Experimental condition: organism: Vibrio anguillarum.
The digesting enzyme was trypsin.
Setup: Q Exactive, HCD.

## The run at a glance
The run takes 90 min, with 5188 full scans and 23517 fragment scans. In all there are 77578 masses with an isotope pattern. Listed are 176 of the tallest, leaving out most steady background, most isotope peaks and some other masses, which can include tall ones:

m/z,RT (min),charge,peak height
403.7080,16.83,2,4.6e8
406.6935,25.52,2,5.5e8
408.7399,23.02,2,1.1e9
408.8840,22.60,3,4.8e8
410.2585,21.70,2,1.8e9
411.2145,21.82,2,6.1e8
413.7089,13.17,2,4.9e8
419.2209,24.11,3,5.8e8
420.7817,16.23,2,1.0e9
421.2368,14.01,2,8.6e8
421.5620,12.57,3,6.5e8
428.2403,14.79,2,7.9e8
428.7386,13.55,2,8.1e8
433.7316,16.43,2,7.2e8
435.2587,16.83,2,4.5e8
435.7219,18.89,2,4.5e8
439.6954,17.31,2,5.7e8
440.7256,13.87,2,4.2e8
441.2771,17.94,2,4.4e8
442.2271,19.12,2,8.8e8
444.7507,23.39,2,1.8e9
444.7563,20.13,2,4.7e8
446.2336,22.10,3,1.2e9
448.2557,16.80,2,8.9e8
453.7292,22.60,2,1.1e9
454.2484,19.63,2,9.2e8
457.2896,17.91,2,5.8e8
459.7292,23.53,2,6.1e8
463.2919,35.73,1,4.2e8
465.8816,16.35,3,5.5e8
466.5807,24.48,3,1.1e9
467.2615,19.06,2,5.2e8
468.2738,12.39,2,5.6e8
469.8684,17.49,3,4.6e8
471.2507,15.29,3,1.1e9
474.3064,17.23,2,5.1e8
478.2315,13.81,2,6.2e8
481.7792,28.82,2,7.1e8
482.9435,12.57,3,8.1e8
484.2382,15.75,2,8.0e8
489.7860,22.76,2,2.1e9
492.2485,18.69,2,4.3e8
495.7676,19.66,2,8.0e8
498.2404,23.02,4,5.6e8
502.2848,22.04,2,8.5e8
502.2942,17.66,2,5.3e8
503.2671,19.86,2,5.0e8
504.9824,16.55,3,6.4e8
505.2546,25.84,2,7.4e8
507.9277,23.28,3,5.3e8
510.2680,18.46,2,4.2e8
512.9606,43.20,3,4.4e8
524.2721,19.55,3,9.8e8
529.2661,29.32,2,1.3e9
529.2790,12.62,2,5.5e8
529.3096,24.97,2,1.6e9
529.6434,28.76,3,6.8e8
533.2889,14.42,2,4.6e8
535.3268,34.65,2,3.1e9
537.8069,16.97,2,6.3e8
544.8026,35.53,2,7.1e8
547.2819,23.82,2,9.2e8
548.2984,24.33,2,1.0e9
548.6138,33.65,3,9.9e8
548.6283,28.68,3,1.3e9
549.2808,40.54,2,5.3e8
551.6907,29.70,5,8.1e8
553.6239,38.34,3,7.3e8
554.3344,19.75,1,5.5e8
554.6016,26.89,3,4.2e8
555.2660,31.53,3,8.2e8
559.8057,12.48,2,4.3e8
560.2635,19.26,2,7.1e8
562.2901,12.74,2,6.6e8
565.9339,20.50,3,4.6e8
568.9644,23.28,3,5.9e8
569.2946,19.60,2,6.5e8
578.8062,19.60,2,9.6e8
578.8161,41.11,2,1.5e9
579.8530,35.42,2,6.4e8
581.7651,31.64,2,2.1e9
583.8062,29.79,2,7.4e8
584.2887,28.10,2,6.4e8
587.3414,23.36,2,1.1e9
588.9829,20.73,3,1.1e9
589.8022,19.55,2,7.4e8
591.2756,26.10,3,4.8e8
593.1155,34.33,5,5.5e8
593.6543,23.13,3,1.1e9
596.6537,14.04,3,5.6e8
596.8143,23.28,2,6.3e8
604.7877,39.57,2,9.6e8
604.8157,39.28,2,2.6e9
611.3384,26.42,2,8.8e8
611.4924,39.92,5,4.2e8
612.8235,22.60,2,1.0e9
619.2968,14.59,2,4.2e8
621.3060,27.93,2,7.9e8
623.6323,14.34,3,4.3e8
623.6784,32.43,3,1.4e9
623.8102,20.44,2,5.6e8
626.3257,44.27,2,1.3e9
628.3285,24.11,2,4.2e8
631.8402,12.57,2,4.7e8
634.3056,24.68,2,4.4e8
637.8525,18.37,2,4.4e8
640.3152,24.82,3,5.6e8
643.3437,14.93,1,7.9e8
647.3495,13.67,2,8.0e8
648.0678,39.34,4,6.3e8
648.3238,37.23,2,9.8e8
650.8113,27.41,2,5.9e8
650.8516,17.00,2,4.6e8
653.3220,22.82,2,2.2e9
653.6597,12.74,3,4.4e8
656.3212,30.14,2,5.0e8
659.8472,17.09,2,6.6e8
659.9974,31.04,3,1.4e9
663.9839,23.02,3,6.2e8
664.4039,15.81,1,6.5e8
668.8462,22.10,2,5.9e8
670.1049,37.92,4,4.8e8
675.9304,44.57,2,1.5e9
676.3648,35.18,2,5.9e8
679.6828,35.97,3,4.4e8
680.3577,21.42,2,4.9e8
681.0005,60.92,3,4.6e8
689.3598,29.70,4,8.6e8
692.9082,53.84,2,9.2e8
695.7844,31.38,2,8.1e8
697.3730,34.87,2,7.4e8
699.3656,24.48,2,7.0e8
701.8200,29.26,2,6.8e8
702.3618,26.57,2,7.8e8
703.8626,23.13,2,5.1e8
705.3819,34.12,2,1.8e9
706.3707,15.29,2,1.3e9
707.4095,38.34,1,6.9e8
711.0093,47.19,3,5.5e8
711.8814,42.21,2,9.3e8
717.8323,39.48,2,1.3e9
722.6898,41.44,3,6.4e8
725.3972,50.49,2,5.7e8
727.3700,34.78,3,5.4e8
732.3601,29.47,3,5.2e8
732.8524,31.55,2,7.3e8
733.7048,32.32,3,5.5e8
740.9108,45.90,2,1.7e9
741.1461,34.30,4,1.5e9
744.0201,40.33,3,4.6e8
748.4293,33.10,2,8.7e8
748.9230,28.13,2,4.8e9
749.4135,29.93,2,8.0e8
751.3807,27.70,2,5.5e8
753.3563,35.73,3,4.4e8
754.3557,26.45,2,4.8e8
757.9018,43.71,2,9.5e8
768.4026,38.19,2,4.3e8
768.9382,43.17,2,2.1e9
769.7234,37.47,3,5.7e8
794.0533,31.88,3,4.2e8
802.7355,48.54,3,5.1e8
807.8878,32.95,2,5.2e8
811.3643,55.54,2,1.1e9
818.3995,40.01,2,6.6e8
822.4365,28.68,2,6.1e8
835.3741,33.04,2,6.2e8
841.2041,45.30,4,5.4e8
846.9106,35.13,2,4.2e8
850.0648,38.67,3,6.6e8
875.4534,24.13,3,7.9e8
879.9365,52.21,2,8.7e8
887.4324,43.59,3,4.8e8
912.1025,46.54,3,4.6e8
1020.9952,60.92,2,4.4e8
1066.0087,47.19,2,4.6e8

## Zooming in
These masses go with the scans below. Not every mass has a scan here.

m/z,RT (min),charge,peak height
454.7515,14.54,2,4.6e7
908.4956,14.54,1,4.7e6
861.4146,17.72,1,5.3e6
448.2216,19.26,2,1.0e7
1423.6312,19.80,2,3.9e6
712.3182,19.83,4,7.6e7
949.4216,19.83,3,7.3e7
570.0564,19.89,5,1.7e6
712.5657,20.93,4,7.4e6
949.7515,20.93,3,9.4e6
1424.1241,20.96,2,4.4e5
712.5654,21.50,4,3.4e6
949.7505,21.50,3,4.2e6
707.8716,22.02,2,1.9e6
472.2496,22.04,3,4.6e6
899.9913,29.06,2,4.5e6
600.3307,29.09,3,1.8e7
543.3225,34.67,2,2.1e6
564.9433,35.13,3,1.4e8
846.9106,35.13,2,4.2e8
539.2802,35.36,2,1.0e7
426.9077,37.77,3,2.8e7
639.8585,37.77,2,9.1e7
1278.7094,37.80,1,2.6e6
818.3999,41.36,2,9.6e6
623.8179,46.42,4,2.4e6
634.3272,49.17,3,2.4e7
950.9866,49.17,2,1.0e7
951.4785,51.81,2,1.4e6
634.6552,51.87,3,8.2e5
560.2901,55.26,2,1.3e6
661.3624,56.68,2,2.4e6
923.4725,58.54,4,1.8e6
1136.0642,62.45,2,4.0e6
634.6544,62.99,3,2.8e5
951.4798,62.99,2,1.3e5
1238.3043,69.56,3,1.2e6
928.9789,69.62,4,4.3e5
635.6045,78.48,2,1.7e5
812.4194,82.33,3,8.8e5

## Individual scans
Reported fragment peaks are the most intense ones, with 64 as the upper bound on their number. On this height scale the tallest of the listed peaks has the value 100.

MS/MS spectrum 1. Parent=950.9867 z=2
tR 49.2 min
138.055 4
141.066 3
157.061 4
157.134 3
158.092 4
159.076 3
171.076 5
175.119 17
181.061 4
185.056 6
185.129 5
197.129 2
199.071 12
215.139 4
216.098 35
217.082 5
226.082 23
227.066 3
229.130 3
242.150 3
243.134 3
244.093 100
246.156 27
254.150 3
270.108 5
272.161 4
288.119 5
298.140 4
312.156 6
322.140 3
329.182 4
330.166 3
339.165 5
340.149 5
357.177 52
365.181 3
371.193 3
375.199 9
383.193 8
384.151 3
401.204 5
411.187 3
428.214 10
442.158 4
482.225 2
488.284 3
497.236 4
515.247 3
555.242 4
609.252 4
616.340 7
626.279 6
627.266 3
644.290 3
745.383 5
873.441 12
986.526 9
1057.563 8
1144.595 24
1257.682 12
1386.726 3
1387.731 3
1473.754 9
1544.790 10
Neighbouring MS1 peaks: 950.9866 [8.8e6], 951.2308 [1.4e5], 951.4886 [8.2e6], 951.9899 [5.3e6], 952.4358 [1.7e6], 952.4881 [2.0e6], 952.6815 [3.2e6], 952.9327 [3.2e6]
Plausible peptides:
  NEIASEISALQEQLEAR, 99%
Annotation: 141.066 -> int AS-18, 157.134 -> int IA-28, 158.092 -> y1-17, 159.076 -> int AS, 175.119 -> y1, 185.129 -> int IA, 199.071 -> int SE-18, 215.139 -> int EI-28, 216.098 -> a2, 217.082 -> int SE, 226.082 -> b2-18, 227.066 -> b2-17, 229.130 -> y2-17, 242.150 -> int LQ, 243.134 -> int EI, 244.093 -> b2, 246.156 -> y2, 254.150 -> int IAS-18, 270.108 -> int ASE-18, 272.161 -> int IAS, 288.119 -> int ASE, 312.156 -> int SEI-18, 329.182 -> a3, 330.166 -> int SEI, 339.165 -> b3-18, 340.149 -> b3-17, 357.177 -> b3, 371.193 -> int LQE, 375.199 -> y3, 401.204 -> int EIAS, 411.187 -> b4-17, 428.214 -> b4, 488.284 -> y4, 497.236 -> b5-18, 515.247 -> b5, 616.340 -> y5, 626.279 -> b6-18, 627.266 -> b6-17, 644.290 -> b6, 745.383 -> y6, 873.441 -> y7, 986.526 -> y8, 1057.563 -> y9, 1144.595 -> y10, 1257.682 -> y11, 1386.726 -> y12, 1387.731 -> y12 M+1, 1473.754 -> y13, 1544.790 -> y14

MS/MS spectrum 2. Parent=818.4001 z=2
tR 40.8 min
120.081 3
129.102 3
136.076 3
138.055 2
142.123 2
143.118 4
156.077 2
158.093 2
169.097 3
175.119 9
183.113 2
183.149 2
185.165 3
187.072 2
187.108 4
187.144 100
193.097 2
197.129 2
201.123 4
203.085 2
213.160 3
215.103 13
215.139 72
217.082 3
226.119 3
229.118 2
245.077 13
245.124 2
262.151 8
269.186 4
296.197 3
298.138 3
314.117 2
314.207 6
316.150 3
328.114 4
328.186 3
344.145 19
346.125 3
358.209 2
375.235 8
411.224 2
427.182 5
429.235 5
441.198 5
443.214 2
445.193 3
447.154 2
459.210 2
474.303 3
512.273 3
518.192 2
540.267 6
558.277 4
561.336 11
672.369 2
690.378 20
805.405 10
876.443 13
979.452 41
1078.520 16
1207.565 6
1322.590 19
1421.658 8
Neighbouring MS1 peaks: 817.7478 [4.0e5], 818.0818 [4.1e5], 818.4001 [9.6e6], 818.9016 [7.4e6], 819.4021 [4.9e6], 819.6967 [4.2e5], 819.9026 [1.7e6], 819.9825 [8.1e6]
Plausible peptides:
  TLVDEVCADESVLSR, 99%
Annotation: 158.093 -> y1-17, 169.097 -> int SV-18, 175.119 -> y1, 183.113 -> int LS-18, 185.165 -> int LV-28, 187.072 -> int AD, 187.108 -> int SV, 187.144 -> a2, 197.129 -> b2-18, 201.123 -> int LS, 203.085 -> int VC, 213.160 -> int LV, 215.103 -> int VD, 215.139 -> b2, 217.082 -> int ES, 229.118 -> int EV, 245.077 -> int DE, 245.124 -> y2-17, 262.151 -> y2, 296.197 -> b3-18, 298.138 -> int ESV-18, 314.207 -> b3, 316.150 -> int ESV, 328.186 -> int LVD, 344.145 -> int VDE, 358.209 -> y3-17, 375.235 -> y3, 411.224 -> b4-18, 429.235 -> b4, 443.214 -> int VDEV, 447.154 -> int DEVC, 474.303 -> y4, 540.267 -> b5-18, 558.277 -> b5, 561.336 -> y5, 672.369 -> y6-18, 690.378 -> y6, 805.405 -> y7, 876.443 -> y8, 979.452 -> y9, 1078.520 -> y10, 1207.565 -> y11, 1322.590 -> y12, 1421.658 -> y13

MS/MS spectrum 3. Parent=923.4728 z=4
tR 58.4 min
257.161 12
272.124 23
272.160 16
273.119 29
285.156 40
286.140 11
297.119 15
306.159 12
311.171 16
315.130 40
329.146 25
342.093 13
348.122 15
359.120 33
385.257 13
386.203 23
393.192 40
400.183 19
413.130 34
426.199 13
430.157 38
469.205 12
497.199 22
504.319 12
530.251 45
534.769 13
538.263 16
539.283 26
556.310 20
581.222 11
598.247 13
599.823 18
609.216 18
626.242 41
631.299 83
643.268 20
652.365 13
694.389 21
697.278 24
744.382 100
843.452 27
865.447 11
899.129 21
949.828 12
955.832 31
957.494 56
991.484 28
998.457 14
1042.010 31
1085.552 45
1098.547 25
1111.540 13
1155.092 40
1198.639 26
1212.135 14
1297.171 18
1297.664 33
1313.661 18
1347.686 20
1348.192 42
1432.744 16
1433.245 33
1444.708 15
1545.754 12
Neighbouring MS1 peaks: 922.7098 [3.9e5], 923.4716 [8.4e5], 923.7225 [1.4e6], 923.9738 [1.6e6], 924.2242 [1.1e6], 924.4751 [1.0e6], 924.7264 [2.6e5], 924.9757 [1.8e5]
Plausible peptides:
  ANVDNEALGLTGNIILTHADLTMDIQNVITHSMR, 99%
Annotation: 257.161 -> a3, 272.160 -> int GLT, 273.119 -> int TGN, 285.156 -> b3, 297.119 -> int NEA-18, 306.159 -> y2, 315.130 -> int NEA, 329.146 -> int NVD, 348.122 -> int TMD, 359.120 -> int DNE, 386.203 -> int LTGN, 393.192 -> y3, 400.183 -> b4, 430.157 -> int DNEA, 497.199 -> b5-17, 530.251 -> y4, 534.769 -> y9-17^2, 599.823 -> y10^2, 626.242 -> b6-17, 631.299 -> y5, 643.268 -> b6, 697.278 -> b7-17, 744.382 -> y6, 843.452 -> y7, 957.494 -> y8, 991.484 -> y17^2, 1042.010 -> y18^2, 1085.552 -> y9, 1098.547 -> b11, 1155.092 -> y20^2, 1198.639 -> y10, 1297.171 -> y23^2, 1297.664 -> y23^2 M+1, 1313.661 -> y11, 1347.686 -> y24^2, 1348.192 -> y24^2 M+1, 1432.744 -> y26^2, 1433.245 -> y26^2 M+1, 1444.708 -> y12, 1545.754 -> y13

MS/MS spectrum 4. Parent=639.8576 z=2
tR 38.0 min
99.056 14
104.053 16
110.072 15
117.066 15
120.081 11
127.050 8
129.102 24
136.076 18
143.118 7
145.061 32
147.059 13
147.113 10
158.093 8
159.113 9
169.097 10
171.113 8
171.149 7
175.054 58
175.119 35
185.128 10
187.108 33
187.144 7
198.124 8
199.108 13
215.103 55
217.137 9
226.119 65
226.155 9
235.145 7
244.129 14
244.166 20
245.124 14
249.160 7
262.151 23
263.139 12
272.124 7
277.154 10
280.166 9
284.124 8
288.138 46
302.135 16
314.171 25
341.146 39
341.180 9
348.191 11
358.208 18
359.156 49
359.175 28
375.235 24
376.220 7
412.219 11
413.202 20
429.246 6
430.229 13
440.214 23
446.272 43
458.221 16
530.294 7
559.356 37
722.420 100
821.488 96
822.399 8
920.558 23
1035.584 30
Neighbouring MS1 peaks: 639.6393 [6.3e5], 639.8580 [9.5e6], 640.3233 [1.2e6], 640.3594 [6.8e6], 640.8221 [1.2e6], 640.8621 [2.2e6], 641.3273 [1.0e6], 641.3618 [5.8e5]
Plausible peptides:
  GSVDVVYLALSR, 99%
Annotation: 117.066 -> a2, 127.050 -> b2-18, 136.076 -> imm. Y, 145.061 -> b2, 158.093 -> y1-17, 159.113 -> int SV-28, 169.097 -> int SV-18, 175.119 -> y1, 185.128 -> int LA, 187.108 -> int SV, 215.103 -> int VD, 226.119 -> b3-18, 235.145 -> int VY-28, 244.129 -> b3, 245.124 -> y2-17, 249.160 -> int YL-28, 262.151 -> y2, 263.139 -> int VY, 277.154 -> int YL, 284.124 -> int SVD-18, 302.135 -> int SVD, 314.171 -> int VDV, 341.146 -> b4-18, 348.191 -> int YLA, 358.208 -> y3-17, 359.156 -> b4, 375.235 -> y3, 376.220 -> int VYL, 429.246 -> y4-17, 430.229 -> a5, 440.214 -> b5-18, 446.272 -> y4, 458.221 -> b5, 559.356 -> y5, 722.420 -> y6, 821.488 -> y7, 920.558 -> y8, 1035.584 -> y9

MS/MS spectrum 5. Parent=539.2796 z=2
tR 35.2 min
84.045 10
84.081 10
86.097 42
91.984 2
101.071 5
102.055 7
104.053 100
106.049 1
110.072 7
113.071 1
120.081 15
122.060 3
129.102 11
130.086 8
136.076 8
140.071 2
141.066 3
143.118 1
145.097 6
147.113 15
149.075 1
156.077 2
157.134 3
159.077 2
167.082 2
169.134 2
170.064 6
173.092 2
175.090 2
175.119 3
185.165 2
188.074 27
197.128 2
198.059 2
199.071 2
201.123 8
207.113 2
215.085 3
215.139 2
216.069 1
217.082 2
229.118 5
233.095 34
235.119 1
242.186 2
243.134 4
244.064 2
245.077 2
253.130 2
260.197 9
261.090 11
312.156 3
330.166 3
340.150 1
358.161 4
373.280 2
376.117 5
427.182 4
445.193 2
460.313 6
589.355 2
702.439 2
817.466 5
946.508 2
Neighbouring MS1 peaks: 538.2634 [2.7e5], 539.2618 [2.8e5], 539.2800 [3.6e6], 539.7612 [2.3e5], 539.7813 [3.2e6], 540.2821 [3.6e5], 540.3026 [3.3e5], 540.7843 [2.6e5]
Plausible peptides:
  MEDLQ[Deamidated]SLLK, 99%
Annotation: 84.045 -> imm. E-18, 84.081 -> imm. K-17, 86.097 -> imm. L/I, 102.055 -> imm. E, 104.053 -> imm. M, 129.102 -> y1-18, 130.086 -> y1-17, 147.113 -> y1, 199.071 -> int Q[Deamidated]S-18, 201.123 -> int SL, 215.139 -> int LQ[Deamidated]-28, 217.082 -> int Q[Deamidated]S, 229.118 -> int DL, 233.095 -> a2, 242.186 -> y2-18, 243.134 -> int LQ[Deamidated], 245.077 -> int ED, 260.197 -> y2, 261.090 -> b2, 312.156 -> int LQ[Deamidated]S-18, 330.166 -> int LQ[Deamidated]S, 340.150 -> int EDL-18, 358.161 -> int EDL, 373.280 -> y3, 376.117 -> b3, 445.193 -> int DLQ[Deamidated]S, 460.313 -> y4, 589.355 -> y5, 702.439 -> y6, 817.466 -> y7, 946.508 -> y8

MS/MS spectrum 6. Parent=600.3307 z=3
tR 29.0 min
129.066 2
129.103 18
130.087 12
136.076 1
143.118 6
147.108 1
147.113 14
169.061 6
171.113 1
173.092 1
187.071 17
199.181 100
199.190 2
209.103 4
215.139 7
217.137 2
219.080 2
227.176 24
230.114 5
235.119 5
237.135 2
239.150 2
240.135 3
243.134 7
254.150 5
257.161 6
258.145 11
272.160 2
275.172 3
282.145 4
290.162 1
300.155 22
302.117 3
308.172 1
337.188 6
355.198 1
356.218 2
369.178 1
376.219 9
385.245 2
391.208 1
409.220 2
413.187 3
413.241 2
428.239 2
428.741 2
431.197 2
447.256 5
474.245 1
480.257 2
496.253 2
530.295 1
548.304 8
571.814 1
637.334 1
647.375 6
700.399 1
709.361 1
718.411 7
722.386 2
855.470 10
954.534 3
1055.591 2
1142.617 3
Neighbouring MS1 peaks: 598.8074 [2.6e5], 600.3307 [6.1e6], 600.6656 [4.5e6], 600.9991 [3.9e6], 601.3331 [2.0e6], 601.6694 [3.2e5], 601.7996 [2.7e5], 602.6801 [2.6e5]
Plausible peptides:
  IIEGLMSTVHAVTATQK, 99%
Annotation: 129.103 -> y1-18, 130.087 -> y1-17, 143.118 -> int GL-28, 147.113 -> y1, 169.061 -> int EG-18, 171.113 -> int GL, 173.092 -> int TA, 187.071 -> int EG, 199.181 -> a2, 209.103 -> int HA, 215.139 -> int IE-28, 219.080 -> int MS, 227.176 -> b2, 230.114 -> int TQ, 237.135 -> int VH, 243.134 -> int IE, 254.150 -> int AVT-18, 257.161 -> y2-18, 258.145 -> y2-17, 272.160 -> int AVT, 275.172 -> y2, 282.145 -> int IEG-18, 300.155 -> int IEG, 308.172 -> int VHA, 356.218 -> b3, 376.219 -> y3, 385.245 -> a4, 409.220 -> int TVHA, 413.241 -> b4, 428.239 -> y8^2, 428.741 -> y8^2 M+1, 431.197 -> int EGLM, 447.256 -> y4, 530.295 -> y5-18, 548.304 -> y5, 571.814 -> y11^2, 637.334 -> y12^2, 647.375 -> y6, 700.399 -> y7-18, 718.411 -> y7, 722.386 -> y14^2, 855.470 -> y8, 954.534 -> y9, 1055.591 -> y10, 1142.617 -> y11

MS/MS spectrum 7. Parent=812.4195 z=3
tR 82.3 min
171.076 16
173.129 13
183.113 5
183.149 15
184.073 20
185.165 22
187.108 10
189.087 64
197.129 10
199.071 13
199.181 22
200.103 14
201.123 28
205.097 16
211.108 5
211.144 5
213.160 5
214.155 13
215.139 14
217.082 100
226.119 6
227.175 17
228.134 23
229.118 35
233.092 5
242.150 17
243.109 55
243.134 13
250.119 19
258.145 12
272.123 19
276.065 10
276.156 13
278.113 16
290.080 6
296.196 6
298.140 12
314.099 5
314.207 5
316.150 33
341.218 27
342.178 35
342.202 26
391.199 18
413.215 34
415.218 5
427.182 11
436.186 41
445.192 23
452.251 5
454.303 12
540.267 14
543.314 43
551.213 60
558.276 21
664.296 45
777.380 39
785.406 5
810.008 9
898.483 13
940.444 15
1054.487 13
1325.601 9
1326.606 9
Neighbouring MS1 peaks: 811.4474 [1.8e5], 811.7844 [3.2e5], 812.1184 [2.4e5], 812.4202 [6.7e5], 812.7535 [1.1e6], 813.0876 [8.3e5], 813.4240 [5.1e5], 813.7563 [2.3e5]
Plausible peptides:
  SEVELVQLLVDGVNYLIDC[Carbamidomethyl]EK, 99%
Annotation: 185.165 -> int LV-28, 189.087 -> a2, 199.071 -> b2-18, 199.181 -> int LL-28, 201.123 -> int EV-28, 211.108 -> int EV-18, 213.160 -> int LV, 214.155 -> int QL-28, 215.139 -> int EL-28, 217.082 -> b2, 227.175 -> int LL, 228.134 -> int VQ, 229.118 -> int EV, 242.150 -> int QL, 243.134 -> int EL, 250.119 -> int NY-28, 258.145 -> y2-18, 272.123 -> int VDG, 276.065 -> int DC[Carbamidomethyl], 276.156 -> y2, 278.113 -> int NY, 290.080 -> int C[Carbamidomethyl]E, 298.140 -> b3-18, 316.150 -> b3, 341.218 -> int LVQ, 342.202 -> int VEL, 391.199 -> int NYL, 427.182 -> b4-18, 436.186 -> y3, 445.192 -> b4, 454.303 -> int LVQL, 540.267 -> b5-18, 551.213 -> y4, 558.276 -> b5, 664.296 -> y5, 777.380 -> y6, 785.406 -> b7, 898.483 -> b8, 940.444 -> y7, 1054.487 -> y8, 1325.601 -> y11, 1326.606 -> y11 M+1

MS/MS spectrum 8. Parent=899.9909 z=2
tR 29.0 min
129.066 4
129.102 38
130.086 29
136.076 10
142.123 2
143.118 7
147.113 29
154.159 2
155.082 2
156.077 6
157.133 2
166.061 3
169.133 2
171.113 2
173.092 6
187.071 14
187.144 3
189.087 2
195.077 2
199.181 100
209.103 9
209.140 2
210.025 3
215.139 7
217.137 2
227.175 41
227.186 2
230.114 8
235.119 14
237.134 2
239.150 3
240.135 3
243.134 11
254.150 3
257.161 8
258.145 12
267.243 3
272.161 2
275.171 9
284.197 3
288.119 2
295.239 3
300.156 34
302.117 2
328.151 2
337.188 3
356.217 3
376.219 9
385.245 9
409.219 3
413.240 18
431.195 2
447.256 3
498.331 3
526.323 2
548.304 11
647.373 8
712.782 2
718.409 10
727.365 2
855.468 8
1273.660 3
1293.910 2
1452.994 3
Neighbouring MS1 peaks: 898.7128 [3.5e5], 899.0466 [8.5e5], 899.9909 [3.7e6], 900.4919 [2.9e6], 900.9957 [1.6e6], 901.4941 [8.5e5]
Same neutral mass as scan 6, in a different charge state and at about the same time. The peaks in common include that scan's y1, y2, y3, y4, y5, y6, y7 and y8.
Plausible peptides:
  IIEGLMSTVHAVTATQK, 99%
Annotation: 129.102 -> y1-18, 130.086 -> y1-17, 143.118 -> int GL-28, 147.113 -> y1, 155.082 -> int TA-18, 171.113 -> int GL, 173.092 -> int TA, 187.071 -> int EG, 189.087 -> int ST, 199.181 -> a2, 209.103 -> int HA, 209.140 -> int VH-28, 215.139 -> int IE-28, 227.175 -> b2, 230.114 -> int TQ, 237.134 -> int VH, 243.134 -> int IE, 254.150 -> int AVT-18, 257.161 -> y2-18, 258.145 -> y2-17, 272.161 -> int AVT, 275.171 -> y2, 300.156 -> int IEG, 356.217 -> b3, 376.219 -> y3, 385.245 -> a4, 409.219 -> int TVHA, 413.240 -> b4, 431.195 -> int EGLM, 447.256 -> y4, 498.331 -> a5, 526.323 -> b5, 548.304 -> y5, 647.373 -> y6, 718.409 -> y7, 855.468 -> y8, 1273.660 -> y12

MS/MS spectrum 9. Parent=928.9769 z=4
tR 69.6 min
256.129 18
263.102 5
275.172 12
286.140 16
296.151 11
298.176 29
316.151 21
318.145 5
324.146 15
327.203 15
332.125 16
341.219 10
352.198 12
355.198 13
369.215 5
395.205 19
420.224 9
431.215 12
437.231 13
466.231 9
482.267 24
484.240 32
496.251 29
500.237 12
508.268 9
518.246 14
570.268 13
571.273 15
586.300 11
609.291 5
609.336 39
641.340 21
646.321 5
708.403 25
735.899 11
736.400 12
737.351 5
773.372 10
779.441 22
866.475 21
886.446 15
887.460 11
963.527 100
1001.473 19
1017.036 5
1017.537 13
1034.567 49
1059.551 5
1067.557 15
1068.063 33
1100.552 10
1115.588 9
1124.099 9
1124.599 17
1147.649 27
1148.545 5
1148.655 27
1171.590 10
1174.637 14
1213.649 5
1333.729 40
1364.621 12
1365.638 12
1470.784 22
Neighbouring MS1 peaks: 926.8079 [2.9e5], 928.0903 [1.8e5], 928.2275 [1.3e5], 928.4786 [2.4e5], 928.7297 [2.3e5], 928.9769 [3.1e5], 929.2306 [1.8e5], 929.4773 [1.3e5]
Plausible peptides:
  TTLDSPTGLDFSEVLTNSFTIHWLAPSAVITGYR as its M+3 isotope, 99%
Annotation: 256.129 -> int PTG, 263.102 -> int DF, 286.140 -> int SPT, 296.151 -> int HW-28, 298.176 -> b3-18, 316.151 -> int LDS, 324.146 -> int HW, 352.198 -> int TIH, 355.198 -> int PSAV, 369.215 -> int PTGL, 395.205 -> y3, 431.215 -> b4, 437.231 -> int IHW, 482.267 -> y9^2, 484.240 -> int PTGLD, 496.251 -> y4, 500.237 -> b5-18, 508.268 -> int HWLA, 518.246 -> b5, 609.336 -> y5, 708.403 -> y6, 735.899 -> y13^2, 736.400 -> y13^2 M+1, 773.372 -> b8, 779.441 -> y7, 866.475 -> y8, 886.446 -> b9, 963.527 -> y9, 1001.473 -> b10, 1017.036 -> y18^2, 1017.537 -> y10-17, 1034.567 -> y10, 1067.557 -> y19^2, 1068.063 -> y19^2 M+1, 1115.588 -> y20-17^2, 1124.099 -> y20^2, 1124.599 -> y20^2 M+1, 1147.649 -> y11, 1148.545 -> b11, 1148.655 -> y11 M+1, 1333.729 -> y12, 1364.621 -> b13, 1470.784 -> y13

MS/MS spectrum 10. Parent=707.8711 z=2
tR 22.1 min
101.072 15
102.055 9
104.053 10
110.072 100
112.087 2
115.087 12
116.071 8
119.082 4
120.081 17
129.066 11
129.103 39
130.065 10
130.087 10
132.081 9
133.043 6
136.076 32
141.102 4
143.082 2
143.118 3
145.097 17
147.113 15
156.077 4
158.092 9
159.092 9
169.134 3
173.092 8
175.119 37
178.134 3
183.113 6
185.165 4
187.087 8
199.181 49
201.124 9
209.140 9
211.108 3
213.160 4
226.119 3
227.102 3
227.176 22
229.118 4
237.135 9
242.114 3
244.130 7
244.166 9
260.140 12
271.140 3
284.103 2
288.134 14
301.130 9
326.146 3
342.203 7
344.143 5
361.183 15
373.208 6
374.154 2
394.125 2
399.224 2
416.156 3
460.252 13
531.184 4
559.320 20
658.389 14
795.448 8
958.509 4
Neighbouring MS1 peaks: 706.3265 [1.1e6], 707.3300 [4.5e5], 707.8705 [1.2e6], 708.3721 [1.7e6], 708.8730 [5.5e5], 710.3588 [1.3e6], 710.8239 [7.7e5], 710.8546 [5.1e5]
Plausible peptides:
  LLDDYHVVVGER, 99%
Annotation: 102.055 -> imm. E, 110.072 -> imm. H, 112.087 -> imm. R-17, 136.076 -> imm. Y, 158.092 -> y1-17, 175.119 -> y1, 199.181 -> a2, 201.124 -> int LD-28, 209.140 -> int HV-28, 227.176 -> b2, 229.118 -> int LD, 237.135 -> int HV, 301.130 -> int YH, 342.203 -> b3, 344.143 -> int LDD, 361.183 -> y3, 394.125 -> int DDY, 416.156 -> int DYH, 460.252 -> y4, 531.184 -> int DDYH, 559.320 -> y5, 658.389 -> y6, 795.448 -> y7, 958.509 -> y8

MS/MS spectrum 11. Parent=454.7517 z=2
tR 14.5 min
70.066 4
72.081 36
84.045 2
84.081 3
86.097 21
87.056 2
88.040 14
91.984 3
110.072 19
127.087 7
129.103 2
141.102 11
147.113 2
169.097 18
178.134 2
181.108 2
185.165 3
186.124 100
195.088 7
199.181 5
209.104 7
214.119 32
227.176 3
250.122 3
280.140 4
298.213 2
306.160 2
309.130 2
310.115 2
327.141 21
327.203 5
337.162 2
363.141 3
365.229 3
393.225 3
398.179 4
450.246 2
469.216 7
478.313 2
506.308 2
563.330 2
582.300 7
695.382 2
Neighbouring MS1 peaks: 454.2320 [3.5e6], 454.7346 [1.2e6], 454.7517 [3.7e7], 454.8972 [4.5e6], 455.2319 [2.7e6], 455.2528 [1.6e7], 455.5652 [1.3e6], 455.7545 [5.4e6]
Plausible peptides:
  NVIIAAHGN, 99%
Annotation: 72.081 -> imm. V, 86.097 -> imm. L/I, 87.056 -> a1, 110.072 -> imm. H, 181.108 -> int AH-28, 186.124 -> a2, 195.088 -> int HG, 199.181 -> int II-28, 209.104 -> int AH, 214.119 -> b2, 227.176 -> int II, 280.140 -> int AAH, 298.213 -> int IIA, 309.130 -> y3-18, 310.115 -> y3-17, 327.141 -> y3, 327.203 -> b3, 337.162 -> int AAHG, 393.225 -> int IAAH, 398.179 -> y4, 469.216 -> y5, 582.300 -> y6, 695.382 -> y7

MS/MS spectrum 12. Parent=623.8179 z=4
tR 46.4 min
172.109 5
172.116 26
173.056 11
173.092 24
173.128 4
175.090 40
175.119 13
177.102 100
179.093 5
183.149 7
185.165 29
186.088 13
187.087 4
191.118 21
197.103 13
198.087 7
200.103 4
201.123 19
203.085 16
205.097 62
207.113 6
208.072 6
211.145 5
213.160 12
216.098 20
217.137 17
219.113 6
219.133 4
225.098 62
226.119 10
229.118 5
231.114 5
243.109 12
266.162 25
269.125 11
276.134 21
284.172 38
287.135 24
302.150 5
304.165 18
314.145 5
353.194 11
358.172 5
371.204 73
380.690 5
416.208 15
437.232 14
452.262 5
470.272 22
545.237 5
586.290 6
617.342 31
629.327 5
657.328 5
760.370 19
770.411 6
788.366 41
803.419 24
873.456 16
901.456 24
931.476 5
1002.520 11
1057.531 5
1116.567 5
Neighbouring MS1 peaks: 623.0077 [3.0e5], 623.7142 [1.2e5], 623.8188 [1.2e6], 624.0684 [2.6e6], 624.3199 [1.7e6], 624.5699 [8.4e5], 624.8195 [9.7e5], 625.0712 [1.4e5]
Plausible peptides:
  MAGRWWIVGFATNAQWFVSHK, 99%
Annotation: 172.109 -> int AQ-28, 173.092 -> int AT, 175.090 -> a2, 177.102 -> y3-18^2, 185.165 -> int IV-28, 186.088 -> int NA, 191.118 -> int FA-28, 197.103 -> int SH-28, 198.087 -> int TN-18, 200.103 -> int AQ, 203.085 -> b2, 205.097 -> int GF, 213.160 -> int IV, 216.098 -> int TN, 219.113 -> int FA, 225.098 -> int SH, 266.162 -> y2-18, 269.125 -> int ATN-18, 276.134 -> int GFA, 284.172 -> y2, 287.135 -> int ATN, 304.165 -> int VGF, 314.145 -> int NAQ, 353.194 -> y3-18, 358.172 -> int ATNA, 371.204 -> y3, 416.208 -> b4, 452.262 -> y4-18, 470.272 -> y4, 586.290 -> int GRWW, 617.342 -> y5, 629.327 -> b11-18^2, 760.370 -> a6, 788.366 -> b6, 803.419 -> y6, 873.456 -> a7, 901.456 -> b7, 931.476 -> y7, 1002.520 -> y8, 1057.531 -> b9, 1116.567 -> y9

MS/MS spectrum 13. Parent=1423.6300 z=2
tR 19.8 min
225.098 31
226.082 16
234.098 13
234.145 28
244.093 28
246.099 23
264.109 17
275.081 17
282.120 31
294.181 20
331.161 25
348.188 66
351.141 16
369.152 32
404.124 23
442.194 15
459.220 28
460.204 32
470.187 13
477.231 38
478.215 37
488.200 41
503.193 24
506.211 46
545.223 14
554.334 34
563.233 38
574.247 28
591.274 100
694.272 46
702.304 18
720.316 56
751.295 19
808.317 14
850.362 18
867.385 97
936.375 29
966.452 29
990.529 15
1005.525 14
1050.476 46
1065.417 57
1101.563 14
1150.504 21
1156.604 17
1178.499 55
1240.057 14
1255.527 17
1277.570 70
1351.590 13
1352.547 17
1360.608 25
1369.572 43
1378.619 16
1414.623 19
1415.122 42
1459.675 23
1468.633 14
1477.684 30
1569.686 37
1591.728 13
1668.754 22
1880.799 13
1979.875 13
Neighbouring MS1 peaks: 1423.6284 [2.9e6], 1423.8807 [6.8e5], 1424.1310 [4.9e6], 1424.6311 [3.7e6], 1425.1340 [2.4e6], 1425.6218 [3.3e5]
Plausible peptides:
  GSHSHGMGGQEIVTVNC[Carbamidomethyl]EVFENENSK, 99%
Annotation: 225.098 -> int SH, 226.082 -> int EN-18, 234.145 -> y2, 244.093 -> int EN, 264.109 -> b3-18, 275.081 -> int NC[Carbamidomethyl], 282.120 -> b3, 331.161 -> y3-17, 348.188 -> y3, 351.141 -> b4-18, 369.152 -> b4, 404.124 -> int NC[Carbamidomethyl]E, 459.220 -> y4-18, 460.204 -> y4-17, 477.231 -> y4, 478.215 -> a5, 488.200 -> b5-18, 503.193 -> int VNC[Carbamidomethyl]E, 506.211 -> b5, 545.223 -> b6-18, 563.233 -> b6, 574.247 -> y5-17, 591.274 -> y5, 694.272 -> b7, 702.304 -> y6-18, 720.316 -> y6, 751.295 -> b8, 808.317 -> b9, 850.362 -> y7-17, 867.385 -> y7, 936.375 -> b10, 966.452 -> y8, 1065.417 -> b11, 1150.504 -> a12, 1178.499 -> b12, 1255.527 -> y10, 1277.570 -> b13, 1351.590 -> y24^2, 1352.547 -> y11-17, 1360.608 -> b14-18, 1369.572 -> y11, 1378.619 -> b14, 1414.623 -> prec-18^2, 1415.122 -> prec-17^2, 1459.675 -> b15-18, 1468.633 -> y12, 1477.684 -> b15, 1569.686 -> y13, 1591.728 -> b16, 1668.754 -> y14, 1880.799 -> b18, 1979.875 -> b19

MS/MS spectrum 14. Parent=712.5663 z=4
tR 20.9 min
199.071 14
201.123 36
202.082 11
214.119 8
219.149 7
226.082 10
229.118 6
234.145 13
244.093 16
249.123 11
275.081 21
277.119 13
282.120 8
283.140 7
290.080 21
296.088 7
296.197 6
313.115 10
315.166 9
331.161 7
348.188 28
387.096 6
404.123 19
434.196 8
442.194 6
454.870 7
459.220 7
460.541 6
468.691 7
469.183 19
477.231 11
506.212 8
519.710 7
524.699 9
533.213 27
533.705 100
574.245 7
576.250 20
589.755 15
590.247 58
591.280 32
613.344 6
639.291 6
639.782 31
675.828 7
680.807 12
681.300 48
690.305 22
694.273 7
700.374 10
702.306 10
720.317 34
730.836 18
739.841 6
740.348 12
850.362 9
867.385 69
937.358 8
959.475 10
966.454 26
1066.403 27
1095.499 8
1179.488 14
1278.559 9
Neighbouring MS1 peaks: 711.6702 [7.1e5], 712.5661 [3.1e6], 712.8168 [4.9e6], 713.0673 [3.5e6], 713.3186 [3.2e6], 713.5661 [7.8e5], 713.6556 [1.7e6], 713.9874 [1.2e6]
Compared with scan 13, this peptide measures about 0.99 Da heavier. The peaks in common include scan 13's b7, y2, y3, y4, y5, y6, y7 and y8. Shifted by that mass: scan 13's b10 to 937.358, b11 to 1066.403, b12 to 1179.488, b13 to 1278.559.
Plausible peptides:
  GSHSHGMGGQ[Deamidated]EIVTVNC[Carbamidomethyl]EVFENENSK, 95%
Annotation: 201.123 -> int VT, 202.082 -> int NS, 214.119 -> int VN, 226.082 -> int EN-18, 229.118 -> int EV, 234.145 -> y2, 244.093 -> int EN, 249.123 -> int FE-28, 275.081 -> int NC[Carbamidomethyl], 277.119 -> int FE, 282.120 -> b3, 290.080 -> int C[Carbamidomethyl]E, 315.166 -> int TVN, 331.161 -> y3-17, 348.188 -> y3, 404.123 -> int NC[Carbamidomethyl]E, 434.196 -> y7^2, 459.220 -> y4-18, 460.541 -> b14^3, 469.183 -> b10^2, 477.231 -> y4, 506.212 -> b5, 524.699 -> b11-18^2, 533.705 -> b11^2, 574.245 -> y5-17, 590.247 -> b12^2, 591.280 -> y5, 639.782 -> b13^2, 681.300 -> b14-18^2, 690.305 -> b14^2, 694.273 -> b7, 702.306 -> y6-18, 720.317 -> y6, 730.836 -> b15-18^2, 739.841 -> b15^2, 850.362 -> y7-17, 867.385 -> y7, 937.358 -> b10, 966.454 -> y8, 1066.403 -> b11, 1095.499 -> y9, 1179.488 -> b12, 1278.559 -> b13

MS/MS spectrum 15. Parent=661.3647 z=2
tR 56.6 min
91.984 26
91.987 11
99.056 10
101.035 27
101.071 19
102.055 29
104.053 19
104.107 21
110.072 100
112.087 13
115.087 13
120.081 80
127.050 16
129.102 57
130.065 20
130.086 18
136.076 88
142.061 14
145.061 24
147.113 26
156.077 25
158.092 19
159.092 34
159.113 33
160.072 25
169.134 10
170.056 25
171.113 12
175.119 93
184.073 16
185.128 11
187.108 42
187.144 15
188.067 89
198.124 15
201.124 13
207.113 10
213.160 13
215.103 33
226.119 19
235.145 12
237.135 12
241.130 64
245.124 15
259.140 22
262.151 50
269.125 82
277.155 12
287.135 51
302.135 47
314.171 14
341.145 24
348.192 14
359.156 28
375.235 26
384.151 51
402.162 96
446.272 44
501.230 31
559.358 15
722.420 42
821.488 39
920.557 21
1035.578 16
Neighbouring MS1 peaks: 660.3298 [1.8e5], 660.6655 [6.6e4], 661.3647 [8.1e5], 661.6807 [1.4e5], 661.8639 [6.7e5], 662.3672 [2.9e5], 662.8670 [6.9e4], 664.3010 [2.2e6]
Against scan 4, this peptide measures about 43.01 Da heavier. Recurring here: that scan's y2, y3, y4, y5, y6, y7, y8 and y9. Shifted by that mass: scan 4's b3 to 287.135, b4 to 402.162, b5 to 501.230.
Plausible peptides:
  [Carbamyl]-GSVDVVYLALSR, 85%
Annotation: 101.035 -> b1, 112.087 -> imm. R-17, 136.076 -> imm. Y, 158.092 -> y1-17, 159.113 -> int SV-28, 160.072 -> a2, 170.056 -> b2-18, 175.119 -> y1, 185.128 -> int LA, 187.108 -> int SV, 188.067 -> b2, 201.124 -> int LS, 215.103 -> int VD, 245.124 -> y2-17, 259.140 -> a3, 262.151 -> y2, 269.125 -> b3-18, 277.155 -> int YL, 287.135 -> b3, 302.135 -> int SVD, 314.171 -> int VDV, 348.192 -> int YLA, 375.235 -> y3, 384.151 -> b4-18, 402.162 -> b4, 446.272 -> y4, 501.230 -> b5, 559.358 -> y5, 722.420 -> y6, 821.488 -> y7, 920.557 -> y8, 1035.578 -> y9

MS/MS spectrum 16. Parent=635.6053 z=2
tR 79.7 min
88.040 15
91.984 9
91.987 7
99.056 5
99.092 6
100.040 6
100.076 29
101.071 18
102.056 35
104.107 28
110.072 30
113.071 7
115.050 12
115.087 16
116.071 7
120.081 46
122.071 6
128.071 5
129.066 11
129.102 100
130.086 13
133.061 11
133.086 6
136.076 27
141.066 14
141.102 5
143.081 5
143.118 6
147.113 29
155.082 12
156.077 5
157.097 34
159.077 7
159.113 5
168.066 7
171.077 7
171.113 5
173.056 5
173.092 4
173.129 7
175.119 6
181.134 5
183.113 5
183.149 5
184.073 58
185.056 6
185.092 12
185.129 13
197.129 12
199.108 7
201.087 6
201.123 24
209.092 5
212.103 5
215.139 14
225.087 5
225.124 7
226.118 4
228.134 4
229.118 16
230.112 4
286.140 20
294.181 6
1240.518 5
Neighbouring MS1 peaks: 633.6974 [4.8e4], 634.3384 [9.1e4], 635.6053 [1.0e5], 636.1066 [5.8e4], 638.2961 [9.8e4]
Plausible peptides: not identified

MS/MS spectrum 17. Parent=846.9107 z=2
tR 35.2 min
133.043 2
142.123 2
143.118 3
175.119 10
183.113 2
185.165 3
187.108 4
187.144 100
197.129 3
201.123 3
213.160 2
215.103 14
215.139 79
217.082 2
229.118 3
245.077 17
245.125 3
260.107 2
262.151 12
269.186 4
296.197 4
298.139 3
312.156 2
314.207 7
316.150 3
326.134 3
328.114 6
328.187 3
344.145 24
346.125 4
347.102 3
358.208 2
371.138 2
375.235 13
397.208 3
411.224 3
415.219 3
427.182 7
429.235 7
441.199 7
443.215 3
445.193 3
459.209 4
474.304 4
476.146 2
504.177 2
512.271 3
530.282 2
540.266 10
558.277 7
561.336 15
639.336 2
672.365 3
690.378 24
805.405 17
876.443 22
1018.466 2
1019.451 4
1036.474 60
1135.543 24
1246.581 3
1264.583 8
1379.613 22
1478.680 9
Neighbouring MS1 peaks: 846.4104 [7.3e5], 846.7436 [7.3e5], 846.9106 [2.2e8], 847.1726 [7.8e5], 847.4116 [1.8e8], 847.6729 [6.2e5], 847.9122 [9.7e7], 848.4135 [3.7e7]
Compared with scan 2, the neutral mass is about 57.02 Da heavier. Shared peaks include scan 2's y1, y2, y3, y4, y5, y6, y7 and y8. Shifted by that mass: that scan's y9 to 1036.474, y10 to 1135.543, y11 to 1264.583, y12 to 1379.613, y13 to 1478.680.
Plausible peptides:
  TLVDEVC[Carbamidomethyl]ADESVLSR, 99%
Annotation: 133.043 -> imm. C(cam), 175.119 -> y1, 183.113 -> int LS-18, 185.165 -> int LV-28, 187.108 -> int SV, 187.144 -> a2, 197.129 -> b2-18, 201.123 -> int LS, 213.160 -> int LV, 215.103 -> int VD, 215.139 -> b2, 217.082 -> int ES, 229.118 -> int EV, 245.077 -> int DE, 245.125 -> y2-17, 260.107 -> int VC[Carbamidomethyl], 262.151 -> y2, 296.197 -> b3-18, 298.139 -> int ESV-18, 314.207 -> b3, 316.150 -> int ESV, 326.134 -> int VDE-18, 328.187 -> int LVD, 344.145 -> int VDE, 347.102 -> int C[Carbamidomethyl]AD, 358.208 -> y3-17, 375.235 -> y3, 411.224 -> b4-18, 429.235 -> b4, 443.215 -> int VDEV, 474.304 -> y4, 476.146 -> int C[Carbamidomethyl]ADE, 504.177 -> int DEVC[Carbamidomethyl], 530.282 -> a5, 540.266 -> b5-18, 558.277 -> b5, 561.336 -> y5, 639.336 -> b6-18, 672.365 -> y6-18, 690.378 -> y6, 805.405 -> y7, 876.443 -> y8, 1018.466 -> y9-18, 1019.451 -> y9-17, 1036.474 -> y9, 1135.543 -> y10, 1246.581 -> y11-18, 1264.583 -> y11, 1379.613 -> y12, 1478.680 -> y13

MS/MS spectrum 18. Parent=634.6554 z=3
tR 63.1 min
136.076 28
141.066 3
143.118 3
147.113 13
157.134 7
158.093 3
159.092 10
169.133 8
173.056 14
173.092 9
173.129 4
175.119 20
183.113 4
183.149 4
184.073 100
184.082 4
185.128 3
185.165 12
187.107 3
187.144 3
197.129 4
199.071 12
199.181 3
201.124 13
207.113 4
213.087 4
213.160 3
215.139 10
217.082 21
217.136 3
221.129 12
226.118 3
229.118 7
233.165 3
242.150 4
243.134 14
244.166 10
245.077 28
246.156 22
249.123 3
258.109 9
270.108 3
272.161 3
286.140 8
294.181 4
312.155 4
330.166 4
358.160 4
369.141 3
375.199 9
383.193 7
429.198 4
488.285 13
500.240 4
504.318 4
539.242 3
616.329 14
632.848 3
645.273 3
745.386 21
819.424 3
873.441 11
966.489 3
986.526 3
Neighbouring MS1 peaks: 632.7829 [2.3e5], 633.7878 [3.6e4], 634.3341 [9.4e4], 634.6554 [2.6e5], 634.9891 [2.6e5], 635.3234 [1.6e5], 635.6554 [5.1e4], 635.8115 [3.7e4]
Against scan 1, the neutral mass is about 0.99 Da heavier. Recurring here: scan 1's y1, y2, y3, y4, y6, y7 and y8. Shifted by that mass: scan 1's b2 to 245.077, b3 to 358.160, b4 to 429.198, b6 to 645.273.
Plausible peptides:
  N[Deamidated]EIASEISALQEQLEAR, 98%
Annotation: 158.093 -> y1-17, 175.119 -> y1, 217.082 -> a2, 245.077 -> b2, 246.156 -> y2, 272.161 -> int IAS, 330.166 -> a3, 358.160 -> b3, 375.199 -> y3, 429.198 -> b4, 488.285 -> y4, 645.273 -> b6, 745.386 -> y6, 873.441 -> y7, 986.526 -> y8

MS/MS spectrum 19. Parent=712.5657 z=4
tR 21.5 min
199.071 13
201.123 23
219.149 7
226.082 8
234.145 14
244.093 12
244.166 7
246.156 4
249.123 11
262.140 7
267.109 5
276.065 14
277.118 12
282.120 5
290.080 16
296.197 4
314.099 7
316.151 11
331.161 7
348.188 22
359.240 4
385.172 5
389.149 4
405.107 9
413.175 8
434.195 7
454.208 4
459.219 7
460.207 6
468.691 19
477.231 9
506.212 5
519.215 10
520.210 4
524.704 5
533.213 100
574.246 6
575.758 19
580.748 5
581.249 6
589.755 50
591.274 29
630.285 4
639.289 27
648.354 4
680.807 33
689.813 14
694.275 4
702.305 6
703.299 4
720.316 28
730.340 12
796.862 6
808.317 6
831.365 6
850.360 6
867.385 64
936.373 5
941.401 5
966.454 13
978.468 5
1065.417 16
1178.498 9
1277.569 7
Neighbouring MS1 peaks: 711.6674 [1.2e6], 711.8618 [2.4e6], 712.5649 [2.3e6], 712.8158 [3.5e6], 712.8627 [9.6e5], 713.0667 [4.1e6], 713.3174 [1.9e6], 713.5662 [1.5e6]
The same precursor as scan 14. A modification may sit on another residue here, which would move the fragments between the two sites. Recurring here: that scan's y2, y3, y4, y5, y6, y7, y7^2 and y8.
Plausible peptides:
  GSHSHGMGGQEIVTVN[Deamidated]C[Carbamidomethyl]EVFENENSK, 95%
Annotation: 201.123 -> int VT, 226.082 -> int EN-18, 234.145 -> y2, 244.093 -> int EN, 249.123 -> int FE-28, 276.065 -> int N[Deamidated]C[Carbamidomethyl], 277.118 -> int FE, 282.120 -> b3, 290.080 -> int C[Carbamidomethyl]E, 316.151 -> int TVN[Deamidated], 331.161 -> y3-17, 348.188 -> y3, 389.149 -> int C[Carbamidomethyl]EV, 405.107 -> int N[Deamidated]C[Carbamidomethyl]E, 434.195 -> y7^2, 459.219 -> y4-18, 460.207 -> b14^3, 468.691 -> b10^2, 477.231 -> y4, 506.212 -> b5, 524.704 -> b11-17^2, 533.213 -> b11^2, 574.246 -> y5-17, 580.748 -> b12-18^2, 581.249 -> b12-18^2 M+1, 589.755 -> b12^2, 591.274 -> y5, 630.285 -> b13-18^2, 639.289 -> b13^2, 680.807 -> b14-18^2, 689.813 -> b14^2, 694.275 -> b7, 702.305 -> y6-18, 720.316 -> y6, 730.340 -> b15-18^2, 796.862 -> b16^2, 808.317 -> b9, 850.360 -> y7-17, 867.385 -> y7, 936.373 -> b10, 941.401 -> b18^2, 966.454 -> y8, 1065.417 -> b11, 1178.498 -> b12, 1277.569 -> b13

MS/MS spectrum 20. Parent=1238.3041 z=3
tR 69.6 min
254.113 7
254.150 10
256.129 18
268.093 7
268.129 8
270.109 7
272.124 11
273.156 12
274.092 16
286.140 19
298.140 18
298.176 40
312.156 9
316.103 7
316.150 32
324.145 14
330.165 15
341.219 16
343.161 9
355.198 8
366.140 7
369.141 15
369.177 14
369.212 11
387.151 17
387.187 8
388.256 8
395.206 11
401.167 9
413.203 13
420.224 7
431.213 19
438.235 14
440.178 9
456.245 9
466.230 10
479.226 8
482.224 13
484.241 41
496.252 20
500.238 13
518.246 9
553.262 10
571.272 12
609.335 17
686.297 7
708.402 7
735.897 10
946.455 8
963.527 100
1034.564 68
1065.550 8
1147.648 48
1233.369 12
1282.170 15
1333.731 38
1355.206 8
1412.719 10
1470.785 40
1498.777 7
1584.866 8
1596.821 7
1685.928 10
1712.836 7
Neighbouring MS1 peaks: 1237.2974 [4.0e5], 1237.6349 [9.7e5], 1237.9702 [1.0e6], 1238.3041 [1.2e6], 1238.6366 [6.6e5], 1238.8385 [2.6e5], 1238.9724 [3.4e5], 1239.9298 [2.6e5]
Plausible peptides:
  TTLDSPTGLDFSEVLTNSFTIHWLAPSAVITGYR as its M+3 isotope, 90%
Annotation: 256.129 -> int PTG, 268.129 -> int SPT-18, 286.140 -> int SPT, 298.140 -> int LDS-18, 298.176 -> b3-18, 312.156 -> int TLD-18, 316.150 -> int LDS, 324.145 -> int HW, 330.165 -> int TLD, 343.161 -> int SPTG, 355.198 -> int PSAV, 369.212 -> int PTGL, 387.187 -> int TGLD, 395.206 -> y3, 401.167 -> int DSPT, 413.203 -> b4-18, 431.213 -> b4, 479.226 -> y4-17, 484.241 -> int PTGLD, 496.252 -> y4, 500.238 -> b5-18, 518.246 -> b5, 609.335 -> y5, 708.402 -> y6, 735.897 -> y13^2, 963.527 -> y9, 1034.564 -> y10, 1147.648 -> y11, 1333.731 -> y12, 1355.206 -> y24^2, 1412.719 -> y25^2, 1470.785 -> y13, 1596.821 -> y29^2

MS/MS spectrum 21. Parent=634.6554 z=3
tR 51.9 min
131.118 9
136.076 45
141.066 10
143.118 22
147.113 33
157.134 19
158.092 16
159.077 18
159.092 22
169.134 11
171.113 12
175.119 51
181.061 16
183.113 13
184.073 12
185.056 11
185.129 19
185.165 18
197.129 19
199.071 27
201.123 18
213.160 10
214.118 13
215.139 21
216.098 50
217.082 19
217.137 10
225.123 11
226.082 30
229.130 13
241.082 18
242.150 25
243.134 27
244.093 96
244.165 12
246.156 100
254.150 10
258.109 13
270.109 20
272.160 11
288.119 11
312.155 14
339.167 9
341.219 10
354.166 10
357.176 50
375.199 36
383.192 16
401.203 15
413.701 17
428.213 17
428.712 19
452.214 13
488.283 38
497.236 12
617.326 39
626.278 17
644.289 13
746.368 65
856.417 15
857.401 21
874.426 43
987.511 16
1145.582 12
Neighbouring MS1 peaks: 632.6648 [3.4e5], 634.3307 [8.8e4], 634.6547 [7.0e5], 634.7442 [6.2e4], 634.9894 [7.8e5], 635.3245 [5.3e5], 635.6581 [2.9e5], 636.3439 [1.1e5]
Same precursor as scan 18, but 11 min earlier. A modification may sit on another residue here, which would move the fragments between the two sites. The peaks in common include scan 18's y1, y2, y3 and y4.
Plausible peptides:
  NEIASEISALQEQ[Deamidated]LEAR, 99%
Annotation: 141.066 -> int AS-18, 157.134 -> int IA-28, 158.092 -> y1-17, 159.077 -> int AS, 175.119 -> y1, 183.113 -> int IS-18, 185.129 -> int IA, 199.071 -> int SE-18, 201.123 -> int IS, 215.139 -> int EI-28, 216.098 -> a2, 217.082 -> int SE, 225.123 -> int EI-18, 226.082 -> b2-18, 229.130 -> y2-17, 242.150 -> int LQ, 243.134 -> int EI, 244.093 -> b2, 246.156 -> y2, 254.150 -> int IAS-18, 258.109 -> int QE, 270.109 -> int ASE-18, 272.160 -> int IAS, 288.119 -> int ASE, 339.167 -> b3-18, 357.176 -> b3, 375.199 -> y3, 401.203 -> int EIAS, 428.213 -> b4, 428.712 -> y7-18^2, 488.283 -> y4, 497.236 -> b5-18, 617.326 -> y5, 626.278 -> b6-18, 644.289 -> b6, 746.368 -> y6, 856.417 -> y7-18, 857.401 -> y7-17, 874.426 -> y7, 987.511 -> y8, 1145.582 -> y10

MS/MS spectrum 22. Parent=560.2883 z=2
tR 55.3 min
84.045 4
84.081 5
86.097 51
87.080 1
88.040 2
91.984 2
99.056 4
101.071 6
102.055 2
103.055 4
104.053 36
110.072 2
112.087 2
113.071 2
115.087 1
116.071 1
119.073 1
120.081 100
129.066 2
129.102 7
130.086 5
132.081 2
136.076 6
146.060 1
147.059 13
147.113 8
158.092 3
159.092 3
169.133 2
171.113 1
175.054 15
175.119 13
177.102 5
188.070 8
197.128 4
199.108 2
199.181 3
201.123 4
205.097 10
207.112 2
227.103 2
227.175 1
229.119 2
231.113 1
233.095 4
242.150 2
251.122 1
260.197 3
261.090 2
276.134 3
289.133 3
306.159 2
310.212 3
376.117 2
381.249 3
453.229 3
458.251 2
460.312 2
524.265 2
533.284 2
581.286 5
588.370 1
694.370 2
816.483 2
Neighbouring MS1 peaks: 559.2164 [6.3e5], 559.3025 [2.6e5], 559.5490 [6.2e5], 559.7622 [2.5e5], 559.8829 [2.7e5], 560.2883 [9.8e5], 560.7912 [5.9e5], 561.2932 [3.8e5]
Relative to scan 5, the neutral mass is about 42.02 Da heavier. The peaks in common include scan 5's y1, y2 and y4.
Plausible peptides:
  [Carbamyl]-MEDLQSLLK, 70%
Annotation: 84.045 -> imm. E-18, 84.081 -> imm. K-17, 86.097 -> imm. L/I, 88.040 -> imm. D, 101.071 -> imm. Q, 102.055 -> imm. E, 104.053 -> imm. M, 129.102 -> y1-18, 130.086 -> y1-17, 147.059 -> a1, 147.113 -> y1, 175.054 -> b1, 260.197 -> y2, 460.312 -> y4, 588.370 -> y5, 816.483 -> y7

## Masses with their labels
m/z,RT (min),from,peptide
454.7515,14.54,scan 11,NVIIAAHGN
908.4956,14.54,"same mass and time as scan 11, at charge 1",NVIIAAHGN
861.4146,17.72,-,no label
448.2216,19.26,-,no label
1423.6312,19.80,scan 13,GSHSHGMGGQEIVTVNC[Carbamidomethyl]EVFENENSK
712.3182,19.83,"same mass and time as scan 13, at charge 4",GSHSHGMGGQEIVTVNC[Carbamidomethyl]EVFENENSK
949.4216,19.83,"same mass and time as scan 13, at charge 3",GSHSHGMGGQEIVTVNC[Carbamidomethyl]EVFENENSK
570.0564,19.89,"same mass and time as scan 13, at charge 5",GSHSHGMGGQEIVTVNC[Carbamidomethyl]EVFENENSK
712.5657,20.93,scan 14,GSHSHGMGGQ[Deamidated]EIVTVNC[Carbamidomethyl]EVFENENSK
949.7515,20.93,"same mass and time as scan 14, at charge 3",GSHSHGMGGQ[Deamidated]EIVTVNC[Carbamidomethyl]EVFENENSK
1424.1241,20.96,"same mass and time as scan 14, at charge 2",GSHSHGMGGQ[Deamidated]EIVTVNC[Carbamidomethyl]EVFENENSK
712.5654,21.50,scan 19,GSHSHGMGGQEIVTVN[Deamidated]C[Carbamidomethyl]EVFENENSK
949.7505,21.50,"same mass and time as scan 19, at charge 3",GSHSHGMGGQEIVTVN[Deamidated]C[Carbamidomethyl]EVFENENSK
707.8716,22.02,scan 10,LLDDYHVVVGER
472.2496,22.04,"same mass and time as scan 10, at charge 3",LLDDYHVVVGER
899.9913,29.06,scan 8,IIEGLMSTVHAVTATQK
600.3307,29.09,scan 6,IIEGLMSTVHAVTATQK
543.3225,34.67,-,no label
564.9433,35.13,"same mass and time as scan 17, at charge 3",TLVDEVC[Carbamidomethyl]ADESVLSR
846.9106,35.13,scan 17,TLVDEVC[Carbamidomethyl]ADESVLSR
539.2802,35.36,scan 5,MEDLQ[Deamidated]SLLK
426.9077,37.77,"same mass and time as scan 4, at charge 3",GSVDVVYLALSR
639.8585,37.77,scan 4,GSVDVVYLALSR
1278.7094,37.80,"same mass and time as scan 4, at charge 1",GSVDVVYLALSR
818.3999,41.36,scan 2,TLVDEVCADESVLSR
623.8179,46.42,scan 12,MAGRWWIVGFATNAQWFVSHK
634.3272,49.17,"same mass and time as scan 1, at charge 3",NEIASEISALQEQLEAR
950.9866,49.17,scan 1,NEIASEISALQEQLEAR
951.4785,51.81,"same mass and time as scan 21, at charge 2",NEIASEISALQEQ[Deamidated]LEAR
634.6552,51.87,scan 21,NEIASEISALQEQ[Deamidated]LEAR
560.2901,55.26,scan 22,[Carbamyl]-MEDLQSLLK (uncertain)
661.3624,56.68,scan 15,[Carbamyl]-GSVDVVYLALSR
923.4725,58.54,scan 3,ANVDNEALGLTGNIILTHADLTMDIQNVITHSMR
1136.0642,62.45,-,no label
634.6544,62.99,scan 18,N[Deamidated]EIASEISALQEQLEAR
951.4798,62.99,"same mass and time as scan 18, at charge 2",N[Deamidated]EIASEISALQEQLEAR
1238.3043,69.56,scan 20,TTLDSPTGLDFSEVLTNSFTIHWLAPSAVITGYR as its M+3 isotope
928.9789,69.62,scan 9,TTLDSPTGLDFSEVLTNSFTIHWLAPSAVITGYR as its M+3 isotope
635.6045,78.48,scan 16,no label
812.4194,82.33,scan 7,SEVELVQLLVDGVNYLIDC[Carbamidomethyl]EK